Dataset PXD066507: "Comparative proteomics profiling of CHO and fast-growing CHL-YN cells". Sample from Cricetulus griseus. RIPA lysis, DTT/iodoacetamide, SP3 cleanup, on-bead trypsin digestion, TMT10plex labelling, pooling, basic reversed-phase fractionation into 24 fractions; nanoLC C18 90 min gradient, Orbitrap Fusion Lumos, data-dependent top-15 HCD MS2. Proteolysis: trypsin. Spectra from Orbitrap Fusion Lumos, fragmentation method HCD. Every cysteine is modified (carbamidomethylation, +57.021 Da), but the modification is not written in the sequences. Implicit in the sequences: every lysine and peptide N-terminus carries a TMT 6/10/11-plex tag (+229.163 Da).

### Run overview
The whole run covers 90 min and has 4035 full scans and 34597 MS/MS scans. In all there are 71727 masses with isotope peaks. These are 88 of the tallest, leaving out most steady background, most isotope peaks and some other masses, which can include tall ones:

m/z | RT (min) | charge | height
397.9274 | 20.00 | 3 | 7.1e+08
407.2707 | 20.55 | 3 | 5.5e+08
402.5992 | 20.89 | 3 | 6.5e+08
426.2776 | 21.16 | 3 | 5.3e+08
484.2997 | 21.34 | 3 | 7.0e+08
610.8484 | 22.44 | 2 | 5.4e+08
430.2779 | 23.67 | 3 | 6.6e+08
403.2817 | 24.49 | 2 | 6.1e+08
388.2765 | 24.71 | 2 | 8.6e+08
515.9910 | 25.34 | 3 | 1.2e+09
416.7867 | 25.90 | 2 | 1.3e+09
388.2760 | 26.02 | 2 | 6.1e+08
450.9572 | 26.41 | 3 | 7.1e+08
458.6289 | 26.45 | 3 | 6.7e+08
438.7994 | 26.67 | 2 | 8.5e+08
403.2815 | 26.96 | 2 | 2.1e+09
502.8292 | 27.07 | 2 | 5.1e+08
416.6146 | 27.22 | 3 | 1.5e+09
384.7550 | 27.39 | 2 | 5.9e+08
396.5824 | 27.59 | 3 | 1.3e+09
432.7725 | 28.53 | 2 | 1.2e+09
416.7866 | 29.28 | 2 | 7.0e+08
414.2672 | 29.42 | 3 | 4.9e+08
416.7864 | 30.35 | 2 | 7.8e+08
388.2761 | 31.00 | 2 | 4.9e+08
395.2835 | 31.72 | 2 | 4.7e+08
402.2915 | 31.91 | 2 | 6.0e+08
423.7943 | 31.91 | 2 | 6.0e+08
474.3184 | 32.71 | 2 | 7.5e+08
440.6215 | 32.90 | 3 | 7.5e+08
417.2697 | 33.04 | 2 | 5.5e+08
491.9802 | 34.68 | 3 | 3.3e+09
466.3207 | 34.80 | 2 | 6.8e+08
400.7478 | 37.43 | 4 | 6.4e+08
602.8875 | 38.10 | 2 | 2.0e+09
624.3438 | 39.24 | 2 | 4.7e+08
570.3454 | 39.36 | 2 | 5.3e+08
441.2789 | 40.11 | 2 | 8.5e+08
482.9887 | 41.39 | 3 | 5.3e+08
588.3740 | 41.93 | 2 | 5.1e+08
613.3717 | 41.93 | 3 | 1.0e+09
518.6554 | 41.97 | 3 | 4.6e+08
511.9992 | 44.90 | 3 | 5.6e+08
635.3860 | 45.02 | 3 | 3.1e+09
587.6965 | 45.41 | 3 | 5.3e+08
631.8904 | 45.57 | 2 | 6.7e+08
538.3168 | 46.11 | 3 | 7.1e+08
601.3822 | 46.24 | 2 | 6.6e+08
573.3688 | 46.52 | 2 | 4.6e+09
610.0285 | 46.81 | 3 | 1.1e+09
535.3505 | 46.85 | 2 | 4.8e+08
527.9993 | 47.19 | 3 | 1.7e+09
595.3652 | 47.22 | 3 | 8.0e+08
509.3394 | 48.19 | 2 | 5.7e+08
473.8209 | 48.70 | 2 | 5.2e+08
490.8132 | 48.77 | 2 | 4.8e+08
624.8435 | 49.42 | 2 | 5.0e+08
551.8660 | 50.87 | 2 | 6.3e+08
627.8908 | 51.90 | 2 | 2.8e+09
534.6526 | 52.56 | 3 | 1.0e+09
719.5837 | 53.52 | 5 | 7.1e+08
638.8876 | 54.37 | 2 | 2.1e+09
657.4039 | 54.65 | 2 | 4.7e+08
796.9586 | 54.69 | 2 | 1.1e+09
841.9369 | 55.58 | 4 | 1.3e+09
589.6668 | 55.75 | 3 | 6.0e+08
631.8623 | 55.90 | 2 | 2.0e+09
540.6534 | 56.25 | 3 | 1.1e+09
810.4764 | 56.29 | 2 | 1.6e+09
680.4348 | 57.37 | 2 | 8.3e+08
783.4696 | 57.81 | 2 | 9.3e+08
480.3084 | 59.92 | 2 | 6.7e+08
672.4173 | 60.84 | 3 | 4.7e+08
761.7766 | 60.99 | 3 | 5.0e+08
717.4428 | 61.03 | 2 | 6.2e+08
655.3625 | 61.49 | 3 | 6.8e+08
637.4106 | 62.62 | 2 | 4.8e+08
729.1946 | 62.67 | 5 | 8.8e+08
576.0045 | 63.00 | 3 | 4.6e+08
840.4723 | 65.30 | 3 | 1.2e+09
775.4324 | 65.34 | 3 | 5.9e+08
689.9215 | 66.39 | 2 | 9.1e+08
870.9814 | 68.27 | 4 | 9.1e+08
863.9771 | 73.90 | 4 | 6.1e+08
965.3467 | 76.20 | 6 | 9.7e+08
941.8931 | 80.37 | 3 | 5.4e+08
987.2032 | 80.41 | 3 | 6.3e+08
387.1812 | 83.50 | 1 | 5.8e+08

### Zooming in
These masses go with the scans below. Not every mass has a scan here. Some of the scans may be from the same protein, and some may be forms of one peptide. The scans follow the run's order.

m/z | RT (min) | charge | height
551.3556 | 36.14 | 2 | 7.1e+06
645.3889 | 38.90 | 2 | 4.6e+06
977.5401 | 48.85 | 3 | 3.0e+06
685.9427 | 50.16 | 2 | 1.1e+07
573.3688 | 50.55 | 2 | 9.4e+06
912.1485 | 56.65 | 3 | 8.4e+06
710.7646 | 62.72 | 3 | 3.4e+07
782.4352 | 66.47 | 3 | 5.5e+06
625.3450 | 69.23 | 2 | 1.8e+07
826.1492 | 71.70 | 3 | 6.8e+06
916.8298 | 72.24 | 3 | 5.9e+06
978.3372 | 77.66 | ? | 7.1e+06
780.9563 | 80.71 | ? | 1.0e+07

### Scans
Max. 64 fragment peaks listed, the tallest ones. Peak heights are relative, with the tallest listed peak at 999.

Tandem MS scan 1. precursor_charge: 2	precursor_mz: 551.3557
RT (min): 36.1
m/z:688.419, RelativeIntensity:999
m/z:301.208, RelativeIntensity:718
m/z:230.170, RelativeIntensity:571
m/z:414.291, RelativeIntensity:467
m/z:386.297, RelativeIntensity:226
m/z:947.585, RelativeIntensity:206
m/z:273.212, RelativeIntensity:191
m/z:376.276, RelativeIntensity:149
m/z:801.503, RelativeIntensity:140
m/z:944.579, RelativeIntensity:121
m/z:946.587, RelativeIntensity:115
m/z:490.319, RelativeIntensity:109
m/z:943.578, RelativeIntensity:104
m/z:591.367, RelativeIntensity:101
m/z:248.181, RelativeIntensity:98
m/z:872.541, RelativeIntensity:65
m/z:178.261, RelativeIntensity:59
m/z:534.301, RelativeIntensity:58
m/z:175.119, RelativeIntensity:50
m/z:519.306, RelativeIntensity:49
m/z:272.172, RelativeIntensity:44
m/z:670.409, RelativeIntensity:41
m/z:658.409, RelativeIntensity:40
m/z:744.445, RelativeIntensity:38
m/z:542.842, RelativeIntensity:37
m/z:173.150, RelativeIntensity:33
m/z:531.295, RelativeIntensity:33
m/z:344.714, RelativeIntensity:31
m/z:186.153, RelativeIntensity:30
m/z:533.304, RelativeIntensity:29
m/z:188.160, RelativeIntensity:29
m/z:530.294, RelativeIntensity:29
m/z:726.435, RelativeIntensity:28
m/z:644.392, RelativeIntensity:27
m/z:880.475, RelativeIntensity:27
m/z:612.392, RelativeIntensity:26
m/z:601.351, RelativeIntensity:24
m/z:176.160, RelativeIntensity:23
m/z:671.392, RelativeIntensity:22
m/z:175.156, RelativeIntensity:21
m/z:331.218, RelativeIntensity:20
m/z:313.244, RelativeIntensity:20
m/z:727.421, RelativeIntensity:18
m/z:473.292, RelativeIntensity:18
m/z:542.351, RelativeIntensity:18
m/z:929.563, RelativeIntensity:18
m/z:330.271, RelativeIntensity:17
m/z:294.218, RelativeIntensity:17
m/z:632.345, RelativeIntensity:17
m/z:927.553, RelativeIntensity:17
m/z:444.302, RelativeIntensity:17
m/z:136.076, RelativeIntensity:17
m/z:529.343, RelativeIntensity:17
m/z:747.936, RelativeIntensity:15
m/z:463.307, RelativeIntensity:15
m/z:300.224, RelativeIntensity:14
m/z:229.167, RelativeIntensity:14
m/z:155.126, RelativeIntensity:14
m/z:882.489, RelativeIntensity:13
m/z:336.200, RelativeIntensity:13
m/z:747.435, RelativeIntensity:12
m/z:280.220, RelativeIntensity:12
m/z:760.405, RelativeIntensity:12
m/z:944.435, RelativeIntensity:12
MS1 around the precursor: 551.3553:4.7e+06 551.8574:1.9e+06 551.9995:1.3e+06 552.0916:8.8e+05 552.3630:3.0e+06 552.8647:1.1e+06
Peak identities: 376.276 y1 +K, 463.307 y2 +S, 591.367 y4 +AG, 688.419 y5 +P, 344.714 y5++, 801.503 y6 +L, 301.208 b1 +A, 414.291 b2 +L, 726.435 b6, 670.409 y5-H2O, 671.392 y5-NH3, 336.200 y5-NH3++, 273.212 a1, 386.297 a2, 542.351 precursor-H2O++, 542.842 precursor-NH3++, 230.170 intact tag
Call: ALPAGSK
How sure: 75%

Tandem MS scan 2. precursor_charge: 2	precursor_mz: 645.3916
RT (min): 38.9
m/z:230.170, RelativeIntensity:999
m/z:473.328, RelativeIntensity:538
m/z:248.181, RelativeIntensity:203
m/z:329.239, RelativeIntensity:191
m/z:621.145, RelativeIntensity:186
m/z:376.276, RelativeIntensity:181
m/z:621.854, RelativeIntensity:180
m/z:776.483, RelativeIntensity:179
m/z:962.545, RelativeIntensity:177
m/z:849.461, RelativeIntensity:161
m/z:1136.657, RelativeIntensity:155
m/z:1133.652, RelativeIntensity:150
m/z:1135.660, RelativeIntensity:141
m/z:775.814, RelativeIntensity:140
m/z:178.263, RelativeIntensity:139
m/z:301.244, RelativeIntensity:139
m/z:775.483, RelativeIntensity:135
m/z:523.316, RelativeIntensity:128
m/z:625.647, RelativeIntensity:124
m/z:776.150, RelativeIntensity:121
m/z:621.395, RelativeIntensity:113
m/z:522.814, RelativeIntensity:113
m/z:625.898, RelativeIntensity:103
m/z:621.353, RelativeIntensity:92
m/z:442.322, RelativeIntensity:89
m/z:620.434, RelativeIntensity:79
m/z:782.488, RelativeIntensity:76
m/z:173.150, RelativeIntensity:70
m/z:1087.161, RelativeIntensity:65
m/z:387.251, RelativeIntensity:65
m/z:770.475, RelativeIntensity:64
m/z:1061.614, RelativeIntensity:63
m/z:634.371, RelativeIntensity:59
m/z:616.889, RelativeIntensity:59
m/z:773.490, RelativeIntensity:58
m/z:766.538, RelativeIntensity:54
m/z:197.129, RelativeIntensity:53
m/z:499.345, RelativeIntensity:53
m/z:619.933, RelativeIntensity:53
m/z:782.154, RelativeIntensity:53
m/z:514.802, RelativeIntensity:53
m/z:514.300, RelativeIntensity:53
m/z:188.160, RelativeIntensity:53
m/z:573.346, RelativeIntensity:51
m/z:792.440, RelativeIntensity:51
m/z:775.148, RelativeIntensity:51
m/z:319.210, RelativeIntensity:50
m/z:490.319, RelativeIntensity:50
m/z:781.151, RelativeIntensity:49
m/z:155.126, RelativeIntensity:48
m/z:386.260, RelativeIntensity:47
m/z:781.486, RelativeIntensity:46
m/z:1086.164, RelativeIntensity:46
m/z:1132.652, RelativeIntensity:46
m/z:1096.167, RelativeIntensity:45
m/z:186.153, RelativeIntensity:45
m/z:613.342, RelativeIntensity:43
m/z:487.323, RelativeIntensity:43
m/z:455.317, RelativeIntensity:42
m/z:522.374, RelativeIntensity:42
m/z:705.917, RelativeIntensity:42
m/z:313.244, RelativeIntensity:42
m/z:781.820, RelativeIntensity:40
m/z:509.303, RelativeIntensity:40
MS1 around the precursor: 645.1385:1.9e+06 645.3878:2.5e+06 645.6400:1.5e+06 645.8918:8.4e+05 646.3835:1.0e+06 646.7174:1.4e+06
Peak identities: no assignments
Call: no peptide assigned

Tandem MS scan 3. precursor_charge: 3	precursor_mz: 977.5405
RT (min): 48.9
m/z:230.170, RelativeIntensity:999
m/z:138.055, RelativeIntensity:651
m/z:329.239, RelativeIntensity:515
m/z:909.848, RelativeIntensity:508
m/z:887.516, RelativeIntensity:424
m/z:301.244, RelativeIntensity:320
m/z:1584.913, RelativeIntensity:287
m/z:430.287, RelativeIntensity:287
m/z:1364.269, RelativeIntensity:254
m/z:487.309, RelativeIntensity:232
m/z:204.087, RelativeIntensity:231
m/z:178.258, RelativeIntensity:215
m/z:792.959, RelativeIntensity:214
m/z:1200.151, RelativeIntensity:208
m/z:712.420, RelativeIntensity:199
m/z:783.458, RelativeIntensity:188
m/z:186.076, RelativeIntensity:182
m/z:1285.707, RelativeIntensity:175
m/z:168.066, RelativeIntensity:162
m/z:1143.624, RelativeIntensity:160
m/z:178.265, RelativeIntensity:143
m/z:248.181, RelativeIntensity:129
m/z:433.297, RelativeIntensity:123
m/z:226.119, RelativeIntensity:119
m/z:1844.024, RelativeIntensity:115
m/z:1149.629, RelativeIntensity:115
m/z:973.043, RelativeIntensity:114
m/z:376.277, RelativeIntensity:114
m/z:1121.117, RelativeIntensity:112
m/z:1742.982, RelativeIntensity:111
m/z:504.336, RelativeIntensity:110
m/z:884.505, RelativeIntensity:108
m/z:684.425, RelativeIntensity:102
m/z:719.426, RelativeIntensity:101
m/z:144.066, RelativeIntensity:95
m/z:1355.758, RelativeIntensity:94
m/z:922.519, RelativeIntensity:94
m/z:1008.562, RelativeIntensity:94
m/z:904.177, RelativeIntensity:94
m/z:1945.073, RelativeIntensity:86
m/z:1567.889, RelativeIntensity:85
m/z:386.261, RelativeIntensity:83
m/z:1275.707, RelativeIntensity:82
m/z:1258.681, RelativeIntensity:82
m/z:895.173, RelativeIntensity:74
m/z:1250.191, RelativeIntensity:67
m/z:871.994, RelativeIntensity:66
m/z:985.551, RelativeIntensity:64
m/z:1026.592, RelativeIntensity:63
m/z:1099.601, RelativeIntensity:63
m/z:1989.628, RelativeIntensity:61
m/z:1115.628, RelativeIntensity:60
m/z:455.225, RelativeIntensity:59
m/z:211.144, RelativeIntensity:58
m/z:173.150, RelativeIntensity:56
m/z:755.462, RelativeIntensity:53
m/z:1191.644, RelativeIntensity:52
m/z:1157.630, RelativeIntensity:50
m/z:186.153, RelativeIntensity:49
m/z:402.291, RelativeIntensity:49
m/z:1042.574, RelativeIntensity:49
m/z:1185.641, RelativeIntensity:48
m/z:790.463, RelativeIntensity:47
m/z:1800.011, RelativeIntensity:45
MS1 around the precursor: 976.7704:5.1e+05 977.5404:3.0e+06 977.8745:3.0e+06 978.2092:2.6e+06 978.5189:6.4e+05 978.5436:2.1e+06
Peak identities: 376.277 y1 +K, 433.297 y2 +G, 504.336 y3 +A, 719.426 y5 +SQ, 790.463 y6 +A, 887.516 y7 +P, 1275.707 y10 +TMR, 1584.913 y13 +PLV, 792.959 y13++, 1742.982 y15 +GT, 871.994 y15++, 1844.024 y16 +T, 922.519 y16++, 1945.073 y17 +T, 973.043 y17++, 1008.562 y18++ +A, 1121.117 y20++ +PQ, 1149.629 y21++ +G, 1200.151 y22++ +T, 329.239 b1 +V, 430.287 b2 +T, 487.309 b3 +G, 712.420 b5 +PQ, 783.458 b6 +A, 884.505 b7 +T, 985.551 b8 +T, 1042.574 b9 +G, 1143.624 b10 +T, 1026.592 y8-NH3, 1157.630 y9-NH3, 1258.681 y10-NH3, 1567.889 y13-NH3, 1191.644 y22-NH3++, 301.244 a1, 402.291 a2, 684.425 a5, 755.462 a6, 1115.628 a10, 138.055 ox HexNAc fragment, 144.066 ox HexNAc fragment, 168.066 ox HexNAc-2H2O, 186.076 ox HexNAc-H2O, 204.087 ox HexNAc, 909.848 Y0+++, 1364.269 Y0++, 211.144 PL internal, 226.119 PQ internal, 455.225 PASQA internal, 230.170 intact tag
Call: VTGPQATTGTPLVTMRPASQAGK with O-linked sugar of composition HexNAc1 (+203.079 Da); the site is not settled
How sure: 90%

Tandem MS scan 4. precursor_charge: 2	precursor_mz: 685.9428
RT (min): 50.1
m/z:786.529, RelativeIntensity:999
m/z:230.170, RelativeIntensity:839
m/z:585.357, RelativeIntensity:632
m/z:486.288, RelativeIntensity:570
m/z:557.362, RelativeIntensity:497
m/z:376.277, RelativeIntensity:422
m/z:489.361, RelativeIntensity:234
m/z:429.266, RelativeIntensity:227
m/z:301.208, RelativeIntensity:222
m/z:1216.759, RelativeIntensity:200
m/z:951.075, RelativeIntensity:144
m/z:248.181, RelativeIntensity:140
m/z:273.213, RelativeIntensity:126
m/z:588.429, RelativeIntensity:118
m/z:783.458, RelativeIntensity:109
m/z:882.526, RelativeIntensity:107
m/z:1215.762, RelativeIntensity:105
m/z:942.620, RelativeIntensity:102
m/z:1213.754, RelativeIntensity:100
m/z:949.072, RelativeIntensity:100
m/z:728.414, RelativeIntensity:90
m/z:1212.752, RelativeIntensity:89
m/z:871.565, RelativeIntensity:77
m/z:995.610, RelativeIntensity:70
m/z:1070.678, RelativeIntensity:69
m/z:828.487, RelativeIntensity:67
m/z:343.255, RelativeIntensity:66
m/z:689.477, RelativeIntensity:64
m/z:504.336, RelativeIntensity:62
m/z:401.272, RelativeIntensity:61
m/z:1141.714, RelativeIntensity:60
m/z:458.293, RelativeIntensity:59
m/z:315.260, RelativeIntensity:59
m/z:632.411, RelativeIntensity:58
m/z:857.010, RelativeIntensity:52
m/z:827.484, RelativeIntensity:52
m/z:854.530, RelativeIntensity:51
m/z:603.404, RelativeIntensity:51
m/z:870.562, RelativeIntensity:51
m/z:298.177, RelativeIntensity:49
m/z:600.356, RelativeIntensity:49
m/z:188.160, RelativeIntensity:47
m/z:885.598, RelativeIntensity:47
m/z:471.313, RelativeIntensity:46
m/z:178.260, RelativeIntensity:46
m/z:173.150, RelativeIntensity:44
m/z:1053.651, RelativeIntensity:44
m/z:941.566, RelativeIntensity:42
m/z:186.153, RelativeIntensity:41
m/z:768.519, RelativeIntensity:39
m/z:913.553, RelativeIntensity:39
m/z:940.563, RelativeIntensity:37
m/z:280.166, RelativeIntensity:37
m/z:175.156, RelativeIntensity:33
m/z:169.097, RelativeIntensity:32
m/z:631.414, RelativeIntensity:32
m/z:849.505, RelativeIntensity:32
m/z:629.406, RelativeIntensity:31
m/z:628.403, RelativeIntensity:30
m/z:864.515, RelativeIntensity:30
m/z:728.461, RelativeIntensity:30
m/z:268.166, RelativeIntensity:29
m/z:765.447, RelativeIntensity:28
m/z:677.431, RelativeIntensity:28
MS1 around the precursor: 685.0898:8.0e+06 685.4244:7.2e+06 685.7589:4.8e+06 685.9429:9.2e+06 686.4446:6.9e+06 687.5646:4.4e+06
Peak identities: 376.277 y1 +K, 489.361 y2 +L, 588.429 y3 +V, 689.477 y4 +T, 786.529 y5 +P, 885.598 y6 +V, 942.620 y7 +G, 1070.678 y8 +Q, 301.208 b1 +A, 429.266 b2 +Q, 486.288 b3 +G, 585.357 b4 +V, 783.458 b6 +PT, 882.526 b7 +V, 995.610 b8 +L, 768.519 y5-H2O, 1053.651 y8-NH3, 765.447 b6-H2O, 864.515 b7-H2O, 273.213 a1, 401.272 a2, 458.293 a3, 557.362 a4, 854.530 a7, 677.431 precursor-NH3++, 280.166 VPT-H2O internal, 298.177 VPT internal, 230.170 intact tag
Call: AQGVPTVLK
How sure: 99%
Probably mixed in: LQEQVLSRPAVVQK, charge 3, m/z 685.09; its peaks: 471.313 b2, 504.336 y2, 600.356 b3, 603.404 y3, 728.414 b4, 827.484 b5, 870.562 y6, 940.563 b6

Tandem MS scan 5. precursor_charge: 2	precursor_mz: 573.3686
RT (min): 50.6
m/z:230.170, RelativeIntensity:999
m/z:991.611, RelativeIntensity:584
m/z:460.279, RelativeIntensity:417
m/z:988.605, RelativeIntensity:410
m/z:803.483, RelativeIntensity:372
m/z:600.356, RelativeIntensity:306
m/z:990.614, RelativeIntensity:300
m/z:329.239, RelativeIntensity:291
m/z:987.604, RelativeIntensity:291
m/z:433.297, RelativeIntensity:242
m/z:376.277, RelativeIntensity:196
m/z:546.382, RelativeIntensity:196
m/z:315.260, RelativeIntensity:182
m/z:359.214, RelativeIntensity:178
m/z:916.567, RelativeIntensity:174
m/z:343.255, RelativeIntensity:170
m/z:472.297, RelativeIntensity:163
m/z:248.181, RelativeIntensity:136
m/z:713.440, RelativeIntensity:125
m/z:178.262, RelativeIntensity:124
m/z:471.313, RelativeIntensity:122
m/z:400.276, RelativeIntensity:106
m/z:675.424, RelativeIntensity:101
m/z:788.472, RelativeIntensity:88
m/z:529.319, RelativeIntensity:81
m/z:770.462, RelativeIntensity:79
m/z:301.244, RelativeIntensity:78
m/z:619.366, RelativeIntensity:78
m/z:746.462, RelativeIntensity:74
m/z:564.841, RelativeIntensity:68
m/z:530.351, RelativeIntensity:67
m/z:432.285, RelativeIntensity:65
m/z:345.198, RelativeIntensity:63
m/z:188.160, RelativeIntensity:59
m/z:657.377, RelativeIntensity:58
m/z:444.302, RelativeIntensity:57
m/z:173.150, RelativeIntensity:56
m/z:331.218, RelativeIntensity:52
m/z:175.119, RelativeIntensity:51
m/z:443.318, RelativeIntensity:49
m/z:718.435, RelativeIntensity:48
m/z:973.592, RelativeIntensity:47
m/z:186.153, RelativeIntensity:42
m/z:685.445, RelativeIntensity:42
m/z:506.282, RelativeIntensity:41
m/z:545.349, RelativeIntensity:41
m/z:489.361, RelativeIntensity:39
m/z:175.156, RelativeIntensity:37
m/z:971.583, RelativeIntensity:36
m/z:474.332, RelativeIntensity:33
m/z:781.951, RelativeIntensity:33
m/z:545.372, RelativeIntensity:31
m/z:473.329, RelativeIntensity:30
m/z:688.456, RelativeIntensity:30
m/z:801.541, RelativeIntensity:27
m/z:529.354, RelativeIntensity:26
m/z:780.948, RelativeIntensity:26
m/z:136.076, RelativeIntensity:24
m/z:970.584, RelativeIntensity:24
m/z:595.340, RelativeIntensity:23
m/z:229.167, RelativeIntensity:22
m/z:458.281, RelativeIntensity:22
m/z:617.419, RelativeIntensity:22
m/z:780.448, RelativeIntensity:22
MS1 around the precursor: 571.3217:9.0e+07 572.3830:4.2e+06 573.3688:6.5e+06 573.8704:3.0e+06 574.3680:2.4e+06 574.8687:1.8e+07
Peak identities: 376.277 y1 +K, 433.297 y2 +G, 546.382 y3 +L, 675.424 y4 +E, 746.462 y5 +A, 803.483 y6 +G, 343.255 b1 +L, 400.276 b2 +G, 471.313 b3 +A, 600.356 b4 +E, 713.440 b5 +L, 770.462 b6 +G, 529.354 y3-NH3, 315.260 a1, 443.318 a3, 685.445 a5, 230.170 intact tag
Call: LGAELGK
How sure: 99%

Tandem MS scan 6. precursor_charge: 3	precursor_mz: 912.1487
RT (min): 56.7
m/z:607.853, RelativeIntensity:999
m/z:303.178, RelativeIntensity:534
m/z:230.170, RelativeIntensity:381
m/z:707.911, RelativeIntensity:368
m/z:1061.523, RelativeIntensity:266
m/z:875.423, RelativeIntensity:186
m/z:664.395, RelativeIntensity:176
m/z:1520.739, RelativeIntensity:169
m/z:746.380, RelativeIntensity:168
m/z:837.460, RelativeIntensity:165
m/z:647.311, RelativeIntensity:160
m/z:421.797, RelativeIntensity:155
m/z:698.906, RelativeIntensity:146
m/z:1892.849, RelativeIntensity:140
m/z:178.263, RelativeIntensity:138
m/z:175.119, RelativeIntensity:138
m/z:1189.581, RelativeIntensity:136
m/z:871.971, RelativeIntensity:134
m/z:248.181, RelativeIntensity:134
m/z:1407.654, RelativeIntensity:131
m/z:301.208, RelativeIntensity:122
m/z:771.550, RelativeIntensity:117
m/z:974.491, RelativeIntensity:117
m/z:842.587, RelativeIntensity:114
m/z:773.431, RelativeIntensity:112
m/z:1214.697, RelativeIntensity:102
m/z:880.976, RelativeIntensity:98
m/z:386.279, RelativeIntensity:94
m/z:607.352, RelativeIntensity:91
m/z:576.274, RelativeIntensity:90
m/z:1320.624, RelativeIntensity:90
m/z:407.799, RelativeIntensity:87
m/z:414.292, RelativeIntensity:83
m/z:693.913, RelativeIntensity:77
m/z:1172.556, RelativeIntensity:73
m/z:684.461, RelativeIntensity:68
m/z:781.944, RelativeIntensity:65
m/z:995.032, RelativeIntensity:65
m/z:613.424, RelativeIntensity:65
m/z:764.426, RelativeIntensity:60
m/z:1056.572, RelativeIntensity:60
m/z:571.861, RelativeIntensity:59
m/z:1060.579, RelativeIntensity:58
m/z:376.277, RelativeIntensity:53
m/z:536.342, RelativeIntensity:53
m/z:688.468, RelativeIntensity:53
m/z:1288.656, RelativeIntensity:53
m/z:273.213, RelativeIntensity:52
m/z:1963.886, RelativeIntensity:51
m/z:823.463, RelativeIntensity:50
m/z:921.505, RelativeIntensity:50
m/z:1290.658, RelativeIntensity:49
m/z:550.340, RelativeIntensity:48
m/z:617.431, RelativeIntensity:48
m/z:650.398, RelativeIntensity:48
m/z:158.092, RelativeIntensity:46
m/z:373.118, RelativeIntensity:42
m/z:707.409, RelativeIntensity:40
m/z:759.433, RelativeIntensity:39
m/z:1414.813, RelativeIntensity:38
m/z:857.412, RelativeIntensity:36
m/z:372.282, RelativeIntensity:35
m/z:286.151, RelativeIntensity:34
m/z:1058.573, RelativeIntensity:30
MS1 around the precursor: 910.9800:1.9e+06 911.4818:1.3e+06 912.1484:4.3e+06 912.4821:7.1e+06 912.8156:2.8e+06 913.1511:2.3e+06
Peak identities: 175.119 y1 +R, 303.178 y3 +GA, 576.274 y6 +GTD, 647.311 y7 +A, 746.380 y8 +V, 875.423 y9 +E, 974.491 y10 +V, 1061.523 y11 +S, 1189.581 y12 +Q, 1320.624 y13 +M, 1407.654 y14 +S, 1520.739 y15 +L, 1892.849 y18 +PCD, 1963.886 y19 +A, 301.208 b1 +A, 414.292 b2 +L, 771.550 b3 +K, 386.279 b3++, 842.587 b4 +A, 421.797 b4++, 550.340 b6++ +PC, 1214.697 b7 +D, 607.853 b7++, 664.395 b8++ +L, 1414.813 b9 +S, 707.911 b9++, 773.431 b10++ +M, 837.460 b11++ +Q, 880.976 b12++ +S, 995.032 b14++ +VE, 158.092 y1-NH3, 286.151 y3-NH3, 857.412 y9-H2O, 1172.556 y12-NH3, 698.906 b9-H2O++, 764.426 b10-H2O++, 871.971 b12-H2O++, 921.505 b13-H2O++, 273.213 a1, 373.118 PCD internal, 230.170 intact tag
Call: ALKAPCDLSMQSVEVAGTDGAR
How sure: 99%

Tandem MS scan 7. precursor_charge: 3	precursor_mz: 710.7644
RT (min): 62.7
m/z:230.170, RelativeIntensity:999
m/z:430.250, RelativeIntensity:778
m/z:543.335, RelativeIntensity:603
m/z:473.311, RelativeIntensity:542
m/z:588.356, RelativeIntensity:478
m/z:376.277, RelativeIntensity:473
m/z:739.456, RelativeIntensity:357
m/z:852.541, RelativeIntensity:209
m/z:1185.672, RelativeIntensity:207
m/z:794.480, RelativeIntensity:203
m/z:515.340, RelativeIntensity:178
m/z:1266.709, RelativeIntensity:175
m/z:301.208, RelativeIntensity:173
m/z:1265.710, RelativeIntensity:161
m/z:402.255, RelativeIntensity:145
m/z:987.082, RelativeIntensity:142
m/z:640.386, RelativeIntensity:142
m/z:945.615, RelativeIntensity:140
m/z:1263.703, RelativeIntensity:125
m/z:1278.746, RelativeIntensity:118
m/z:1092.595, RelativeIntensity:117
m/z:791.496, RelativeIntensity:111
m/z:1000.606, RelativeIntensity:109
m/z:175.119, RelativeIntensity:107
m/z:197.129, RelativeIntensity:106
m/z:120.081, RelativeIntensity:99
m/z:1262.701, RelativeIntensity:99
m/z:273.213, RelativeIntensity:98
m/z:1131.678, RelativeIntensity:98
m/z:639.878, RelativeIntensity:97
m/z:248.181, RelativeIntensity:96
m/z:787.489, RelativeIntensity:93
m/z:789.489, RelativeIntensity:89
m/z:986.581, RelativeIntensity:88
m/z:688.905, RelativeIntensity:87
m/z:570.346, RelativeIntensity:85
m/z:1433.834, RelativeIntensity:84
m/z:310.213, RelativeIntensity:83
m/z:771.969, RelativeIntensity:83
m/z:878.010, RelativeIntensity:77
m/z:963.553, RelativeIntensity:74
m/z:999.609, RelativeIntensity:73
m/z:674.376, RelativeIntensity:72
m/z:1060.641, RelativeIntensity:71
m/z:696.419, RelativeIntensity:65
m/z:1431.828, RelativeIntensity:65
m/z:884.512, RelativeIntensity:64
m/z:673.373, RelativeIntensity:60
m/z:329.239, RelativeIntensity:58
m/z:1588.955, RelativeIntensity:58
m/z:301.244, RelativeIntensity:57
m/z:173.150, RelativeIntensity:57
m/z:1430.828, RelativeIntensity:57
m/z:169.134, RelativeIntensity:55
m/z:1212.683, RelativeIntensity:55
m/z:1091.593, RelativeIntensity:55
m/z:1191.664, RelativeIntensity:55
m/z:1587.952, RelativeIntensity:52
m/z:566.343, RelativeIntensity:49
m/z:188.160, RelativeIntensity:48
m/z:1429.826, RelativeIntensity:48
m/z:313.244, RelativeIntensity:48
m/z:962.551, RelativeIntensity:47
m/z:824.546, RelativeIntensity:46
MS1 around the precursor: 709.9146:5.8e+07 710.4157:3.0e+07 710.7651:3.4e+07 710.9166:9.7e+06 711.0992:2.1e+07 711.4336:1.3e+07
Peak identities: 376.277 y1 +K, 588.356 y3 +PD, 945.615 y4 +K, 473.311 y4++, 1060.641 y5 +D, 1131.678 y6 +A, 566.343 y6++, 1278.746 y7 +F, 639.878 y7++, 696.419 y8++ +I, 1587.952 y10 +PV, 794.480 y10++, 301.208 b1 +A, 430.250 b2 +E, 543.335 b3 +L, 640.386 b4 +P, 739.456 b5 +V, 852.541 b6 +I, 999.609 b7 +F, 1185.672 b9 +AD, 771.969 b10++ +K, 878.010 b12++ +PD, 570.346 y3-H2O, 273.213 a1, 402.255 a2, 515.340 a3, 824.546 a6, 169.134 PV-CO internal, 197.129 PV internal, 310.213 LPV internal, 120.081 immonium F, 230.170 intact tag, 1588.955 y10 isotope
Call: AELPVIFADKPDK
How sure: 99%

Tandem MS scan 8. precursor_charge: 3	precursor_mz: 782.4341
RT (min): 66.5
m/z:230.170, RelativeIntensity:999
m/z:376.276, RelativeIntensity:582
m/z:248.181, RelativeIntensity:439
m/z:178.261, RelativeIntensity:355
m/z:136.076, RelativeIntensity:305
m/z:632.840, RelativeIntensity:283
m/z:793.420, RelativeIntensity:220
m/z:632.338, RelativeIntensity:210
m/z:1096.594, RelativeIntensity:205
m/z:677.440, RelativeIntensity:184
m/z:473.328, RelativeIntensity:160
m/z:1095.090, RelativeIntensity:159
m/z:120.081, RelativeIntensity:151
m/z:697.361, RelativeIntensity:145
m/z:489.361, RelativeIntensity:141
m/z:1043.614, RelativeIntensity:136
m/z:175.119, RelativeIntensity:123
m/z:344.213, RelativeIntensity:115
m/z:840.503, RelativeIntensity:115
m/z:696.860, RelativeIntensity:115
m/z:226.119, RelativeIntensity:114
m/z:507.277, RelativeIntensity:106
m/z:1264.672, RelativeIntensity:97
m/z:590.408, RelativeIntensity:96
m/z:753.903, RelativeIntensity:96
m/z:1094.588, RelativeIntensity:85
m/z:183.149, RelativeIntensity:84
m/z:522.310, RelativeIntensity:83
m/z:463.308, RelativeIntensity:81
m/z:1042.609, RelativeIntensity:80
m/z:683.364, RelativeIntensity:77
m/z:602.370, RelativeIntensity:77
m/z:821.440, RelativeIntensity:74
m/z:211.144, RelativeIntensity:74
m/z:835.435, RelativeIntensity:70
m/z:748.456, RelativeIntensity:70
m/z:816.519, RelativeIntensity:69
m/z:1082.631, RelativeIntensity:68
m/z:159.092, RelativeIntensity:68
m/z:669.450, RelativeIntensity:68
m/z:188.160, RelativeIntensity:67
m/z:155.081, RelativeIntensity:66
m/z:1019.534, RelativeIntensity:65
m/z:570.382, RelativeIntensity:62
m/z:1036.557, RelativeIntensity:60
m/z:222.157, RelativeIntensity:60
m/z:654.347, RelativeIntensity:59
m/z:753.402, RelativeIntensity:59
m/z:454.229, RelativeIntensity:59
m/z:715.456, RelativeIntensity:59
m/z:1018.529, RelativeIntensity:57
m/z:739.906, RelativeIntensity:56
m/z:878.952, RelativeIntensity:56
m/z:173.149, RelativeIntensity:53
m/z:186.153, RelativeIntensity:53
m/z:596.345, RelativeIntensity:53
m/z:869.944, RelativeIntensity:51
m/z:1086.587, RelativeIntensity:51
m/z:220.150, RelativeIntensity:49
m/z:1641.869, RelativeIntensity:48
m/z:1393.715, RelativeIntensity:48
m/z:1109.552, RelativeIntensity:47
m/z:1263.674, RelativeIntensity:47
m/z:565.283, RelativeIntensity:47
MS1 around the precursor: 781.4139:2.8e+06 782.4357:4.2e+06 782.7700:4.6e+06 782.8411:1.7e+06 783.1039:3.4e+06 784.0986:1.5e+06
Peak identities: 376.276 y1 +K, 489.361 y2 +I, 590.408 y3 +T, 677.440 y4 +S, 840.503 y5 +Y, 1082.631 y7 +EL, 344.213 b1 +N, 507.277 b2 +Y, 654.347 b3 +F, 1263.674 b8, 632.338 b8++, 696.860 b9++ +E, 753.402 b10++ +L, 793.420 b4-NH3, 1018.529 b6-NH3, 869.944 b12-NH3++, 454.229 PQID internal, 120.081 immonium F, 136.076 immonium Y, 230.170 intact tag, 632.840 b8++ isotope, 697.361 b9++ isotope, 753.903 b10++ isotope, 1019.534 b6-NH3 isotope
Call: NYFRPQIDELYSTIK
How sure: 99%

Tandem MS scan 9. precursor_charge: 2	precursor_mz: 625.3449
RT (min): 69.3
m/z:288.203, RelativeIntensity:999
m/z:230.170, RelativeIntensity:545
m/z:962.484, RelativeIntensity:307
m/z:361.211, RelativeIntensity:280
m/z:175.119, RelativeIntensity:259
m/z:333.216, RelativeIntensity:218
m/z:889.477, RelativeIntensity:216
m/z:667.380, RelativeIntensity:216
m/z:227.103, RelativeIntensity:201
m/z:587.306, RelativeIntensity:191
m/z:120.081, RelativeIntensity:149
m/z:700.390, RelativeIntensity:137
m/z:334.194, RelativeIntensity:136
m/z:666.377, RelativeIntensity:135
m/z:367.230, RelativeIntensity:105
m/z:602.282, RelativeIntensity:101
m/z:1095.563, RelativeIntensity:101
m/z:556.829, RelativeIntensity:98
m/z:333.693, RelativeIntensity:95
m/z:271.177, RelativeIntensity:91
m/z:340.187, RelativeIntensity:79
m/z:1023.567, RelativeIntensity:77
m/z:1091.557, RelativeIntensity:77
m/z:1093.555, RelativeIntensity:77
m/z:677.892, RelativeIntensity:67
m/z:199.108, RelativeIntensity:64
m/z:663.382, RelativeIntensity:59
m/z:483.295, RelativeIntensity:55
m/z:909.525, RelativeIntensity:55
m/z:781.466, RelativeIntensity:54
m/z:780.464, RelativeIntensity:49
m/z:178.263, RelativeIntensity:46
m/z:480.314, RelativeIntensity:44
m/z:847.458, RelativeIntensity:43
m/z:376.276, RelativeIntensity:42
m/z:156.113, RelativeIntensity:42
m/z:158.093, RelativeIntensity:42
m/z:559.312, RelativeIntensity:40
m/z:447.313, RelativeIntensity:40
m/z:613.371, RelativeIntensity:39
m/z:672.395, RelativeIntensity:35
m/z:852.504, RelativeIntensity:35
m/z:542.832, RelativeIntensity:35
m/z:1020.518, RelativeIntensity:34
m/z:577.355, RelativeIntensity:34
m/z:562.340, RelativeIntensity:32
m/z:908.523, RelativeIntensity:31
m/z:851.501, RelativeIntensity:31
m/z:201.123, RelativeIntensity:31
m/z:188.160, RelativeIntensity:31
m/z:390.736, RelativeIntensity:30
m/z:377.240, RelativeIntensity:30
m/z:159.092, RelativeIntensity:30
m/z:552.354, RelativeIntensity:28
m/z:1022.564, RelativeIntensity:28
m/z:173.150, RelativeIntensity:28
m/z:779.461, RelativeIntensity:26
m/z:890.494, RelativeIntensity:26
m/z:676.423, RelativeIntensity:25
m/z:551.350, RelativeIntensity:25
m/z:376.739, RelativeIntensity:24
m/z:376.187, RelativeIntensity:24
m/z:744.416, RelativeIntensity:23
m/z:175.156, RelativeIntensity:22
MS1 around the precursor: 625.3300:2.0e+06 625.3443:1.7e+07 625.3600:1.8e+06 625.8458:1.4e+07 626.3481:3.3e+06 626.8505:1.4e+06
Peak identities: 175.119 y1 +R, 288.203 y2 +I, 663.382 y5 +LFD, 889.477 y7 +PE, 361.211 b1 +M, 587.306 b3 +PE, 700.390 b4 +L, 847.458 b5 +F, 962.484 b6 +D, 158.093 y1-NH3, 271.177 y2-NH3, 333.216 a1, 559.312 a3, 672.395 a4, 199.108 PE-CO internal, 227.103 PE internal, 340.187 PEL internal, 376.187 LFD internal, 602.282 PELFD internal, 120.081 immonium F, 230.170 intact tag
Call: MPELFDIR
How sure: 99%

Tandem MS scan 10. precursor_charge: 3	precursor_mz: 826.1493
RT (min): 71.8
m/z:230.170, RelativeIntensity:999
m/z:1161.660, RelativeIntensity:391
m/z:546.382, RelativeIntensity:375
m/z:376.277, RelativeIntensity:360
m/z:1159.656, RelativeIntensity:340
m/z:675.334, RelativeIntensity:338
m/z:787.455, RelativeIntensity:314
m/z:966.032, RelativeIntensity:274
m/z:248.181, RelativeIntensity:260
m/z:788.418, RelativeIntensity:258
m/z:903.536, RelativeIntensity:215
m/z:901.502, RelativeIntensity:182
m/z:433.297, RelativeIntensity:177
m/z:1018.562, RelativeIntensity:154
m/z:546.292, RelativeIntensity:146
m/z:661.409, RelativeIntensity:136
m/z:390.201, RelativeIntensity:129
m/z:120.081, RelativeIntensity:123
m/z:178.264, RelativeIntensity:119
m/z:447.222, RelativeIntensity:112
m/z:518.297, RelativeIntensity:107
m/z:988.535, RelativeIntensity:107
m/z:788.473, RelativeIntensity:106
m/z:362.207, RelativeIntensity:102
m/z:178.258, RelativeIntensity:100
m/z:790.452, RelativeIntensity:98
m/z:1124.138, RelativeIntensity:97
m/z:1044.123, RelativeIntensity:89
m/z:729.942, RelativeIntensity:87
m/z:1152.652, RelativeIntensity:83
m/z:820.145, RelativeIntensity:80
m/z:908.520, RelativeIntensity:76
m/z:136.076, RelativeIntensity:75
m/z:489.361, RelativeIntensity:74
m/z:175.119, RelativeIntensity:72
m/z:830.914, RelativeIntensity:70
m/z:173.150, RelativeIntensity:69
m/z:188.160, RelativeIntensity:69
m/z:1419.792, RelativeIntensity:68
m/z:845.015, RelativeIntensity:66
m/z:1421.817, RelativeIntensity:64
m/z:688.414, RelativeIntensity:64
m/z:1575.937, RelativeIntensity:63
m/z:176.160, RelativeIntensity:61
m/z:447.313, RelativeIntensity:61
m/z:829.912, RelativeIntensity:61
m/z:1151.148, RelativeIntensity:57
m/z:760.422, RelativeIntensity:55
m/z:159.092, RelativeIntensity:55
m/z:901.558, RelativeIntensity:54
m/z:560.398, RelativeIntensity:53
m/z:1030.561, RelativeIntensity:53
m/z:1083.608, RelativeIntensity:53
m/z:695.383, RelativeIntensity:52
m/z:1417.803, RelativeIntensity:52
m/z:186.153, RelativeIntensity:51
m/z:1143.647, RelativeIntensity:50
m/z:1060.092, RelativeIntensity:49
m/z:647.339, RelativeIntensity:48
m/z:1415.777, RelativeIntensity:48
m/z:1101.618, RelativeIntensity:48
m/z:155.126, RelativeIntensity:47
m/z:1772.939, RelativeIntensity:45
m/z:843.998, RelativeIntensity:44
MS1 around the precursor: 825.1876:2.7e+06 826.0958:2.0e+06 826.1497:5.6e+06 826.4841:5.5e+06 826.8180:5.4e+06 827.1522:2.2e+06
Peak identities: 376.277 y1 +K, 433.297 y2 +G, 546.382 y3 +L, 661.409 y4 +D, 790.452 y5 +E, 903.536 y6 +L, 1018.562 y7 +D, 688.414 y8++ +K, 1575.937 y10 +SL, 788.473 y10++, 845.015 y11++ +I, 901.558 y12++ +I, 1044.123 y15++ +GVE, 390.201 b1 +C, 447.222 b2 +G, 546.292 b3 +V, 675.334 b4 +E, 788.418 b5 +I, 901.502 b6 +I, 988.535 b7 +S, 1101.618 b8 +L, 729.942 b9++ +K, 787.455 b10++ +D, 843.998 b11++ +L, 908.520 b12++ +E, 966.032 b13++ +D, 1083.608 b8-H2O, 362.207 a1, 518.297 a3, 647.339 a4, 760.422 a5, 820.145 precursor-H2O+++, 230.170 intact tag
Call: CGVEIISLKDLEDLGK
How sure: 99%

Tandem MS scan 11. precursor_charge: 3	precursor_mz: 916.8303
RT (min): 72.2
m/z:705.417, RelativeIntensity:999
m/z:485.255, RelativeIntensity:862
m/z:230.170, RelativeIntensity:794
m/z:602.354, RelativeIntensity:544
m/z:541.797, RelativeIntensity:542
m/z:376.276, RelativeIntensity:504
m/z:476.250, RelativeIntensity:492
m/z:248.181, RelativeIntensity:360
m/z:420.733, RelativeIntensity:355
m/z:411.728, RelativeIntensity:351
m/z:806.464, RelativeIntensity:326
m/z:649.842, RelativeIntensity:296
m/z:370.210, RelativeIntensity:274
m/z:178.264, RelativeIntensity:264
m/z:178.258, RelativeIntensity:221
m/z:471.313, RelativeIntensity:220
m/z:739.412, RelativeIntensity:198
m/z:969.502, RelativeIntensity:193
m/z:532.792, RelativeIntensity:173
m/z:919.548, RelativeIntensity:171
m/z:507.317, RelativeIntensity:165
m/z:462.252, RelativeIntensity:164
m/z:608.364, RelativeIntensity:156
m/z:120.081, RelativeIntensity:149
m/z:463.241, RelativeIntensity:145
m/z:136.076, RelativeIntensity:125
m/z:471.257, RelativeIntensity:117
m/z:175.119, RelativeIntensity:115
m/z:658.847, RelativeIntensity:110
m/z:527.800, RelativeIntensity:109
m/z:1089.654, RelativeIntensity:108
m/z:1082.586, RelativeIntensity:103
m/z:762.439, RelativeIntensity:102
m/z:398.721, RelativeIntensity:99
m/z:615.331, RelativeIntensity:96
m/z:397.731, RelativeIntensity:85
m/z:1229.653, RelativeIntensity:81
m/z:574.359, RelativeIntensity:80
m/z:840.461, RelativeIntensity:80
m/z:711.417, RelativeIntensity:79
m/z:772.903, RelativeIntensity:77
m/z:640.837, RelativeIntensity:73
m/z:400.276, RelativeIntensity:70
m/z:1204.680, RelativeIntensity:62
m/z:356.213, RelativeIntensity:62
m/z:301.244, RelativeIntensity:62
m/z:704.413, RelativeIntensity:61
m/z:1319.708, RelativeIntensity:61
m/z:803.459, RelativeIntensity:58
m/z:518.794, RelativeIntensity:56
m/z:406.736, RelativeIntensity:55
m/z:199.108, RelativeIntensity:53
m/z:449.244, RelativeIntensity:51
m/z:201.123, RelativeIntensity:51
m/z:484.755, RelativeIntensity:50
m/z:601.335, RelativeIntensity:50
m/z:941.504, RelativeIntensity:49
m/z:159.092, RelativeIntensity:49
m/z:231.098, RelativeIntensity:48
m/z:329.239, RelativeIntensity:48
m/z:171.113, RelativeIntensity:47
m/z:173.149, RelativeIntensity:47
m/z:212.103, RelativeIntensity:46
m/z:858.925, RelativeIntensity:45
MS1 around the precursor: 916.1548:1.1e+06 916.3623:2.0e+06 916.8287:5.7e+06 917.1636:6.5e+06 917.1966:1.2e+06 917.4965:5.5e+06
Peak identities: 376.276 y1 +K, 507.317 y2 +M, 608.364 y3 +T, 705.417 y4 +P, 806.464 y5 +T, 919.548 y6 +L, 1089.654 y8 +GL, 1204.680 y9 +N[Deamidated], 1319.708 y10 +D, 400.276 b2 +GI, 471.313 b3 +A, 602.354 b4 +M, 739.412 b5 +H, 370.210 b5++, 840.461 b6 +T, 420.733 b6++, 969.502 b7 +E, 485.255 b7++, 1082.586 b8 +L, 541.797 b8++, 1229.653 b9 +F, 615.331 b9++, 658.847 b10++ +S, 772.903 b12++ +ID, 858.925 b14++ +N[Deamidated]G, 411.728 b6-H2O++, 476.250 b7-H2O++, 532.792 b8-H2O++, 649.842 b10-H2O++, 574.359 a4, 711.417 a5, 941.504 a7, 171.113 GL internal, 199.108 TP internal, 201.123 SI internal, 231.098 TE internal, 120.081 immonium F, 230.170 intact tag
Call: GIAMHTELFSIDN[Deamidated]GLLTPTMK
How sure: 99%

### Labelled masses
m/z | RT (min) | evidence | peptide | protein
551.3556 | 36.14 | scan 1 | ALPAGSK (uncertain) | -
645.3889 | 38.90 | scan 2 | unlabelled | -
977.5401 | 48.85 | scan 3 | VTGPQATTGTPLVTMRPASQAGK + O-linked sugar of composition HexNAc1 (+203.079 Da) (site open) | Host cell factor 1 (A0A061HY31)
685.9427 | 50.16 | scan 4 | AQGVPTVLK | Host cell factor 1 (A0A061HY31)
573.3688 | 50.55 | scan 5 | LGAELGK | Prpsap1
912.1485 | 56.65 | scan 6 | ALKAPCDLSMQSVEVAGTDGAR | Long-chain-fatty-acid--CoA ligase (G3I8X2)
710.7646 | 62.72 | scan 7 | AELPVIFADKPDK | Long-chain-fatty-acid--CoA ligase (G3I8X2)
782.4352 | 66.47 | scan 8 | NYFRPQIDELYSTIK | Long-chain-fatty-acid--CoA ligase (G3I8X2)
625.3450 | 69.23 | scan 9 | MPELFDIR | Long-chain-fatty-acid--CoA ligase (G3I8X2)
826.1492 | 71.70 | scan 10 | CGVEIISLKDLEDLGK | Long-chain-fatty-acid--CoA ligase (G3I8X2)
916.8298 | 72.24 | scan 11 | GIAMHTELFSIDN[Deamidated]GLLTPTMK | Long-chain-fatty-acid--CoA ligase (G3I8X2)
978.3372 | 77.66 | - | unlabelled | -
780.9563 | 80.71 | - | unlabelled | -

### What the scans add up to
- Scans 3 and 4: 2 peptides of Host cell factor 1 (H671_xg20129, A0A061HY31). These scans cover residues 480-511 of its 2315 residues.
- Scans 6, 7, 8, 9, 10 and 11: 6 peptides of Long-chain-fatty-acid--CoA ligase (I79_020004, G3I8X2). These scans cover residues 12-19, 50-71, 193-205, 241-256, 681-701 and 709-723 of its 724 residues.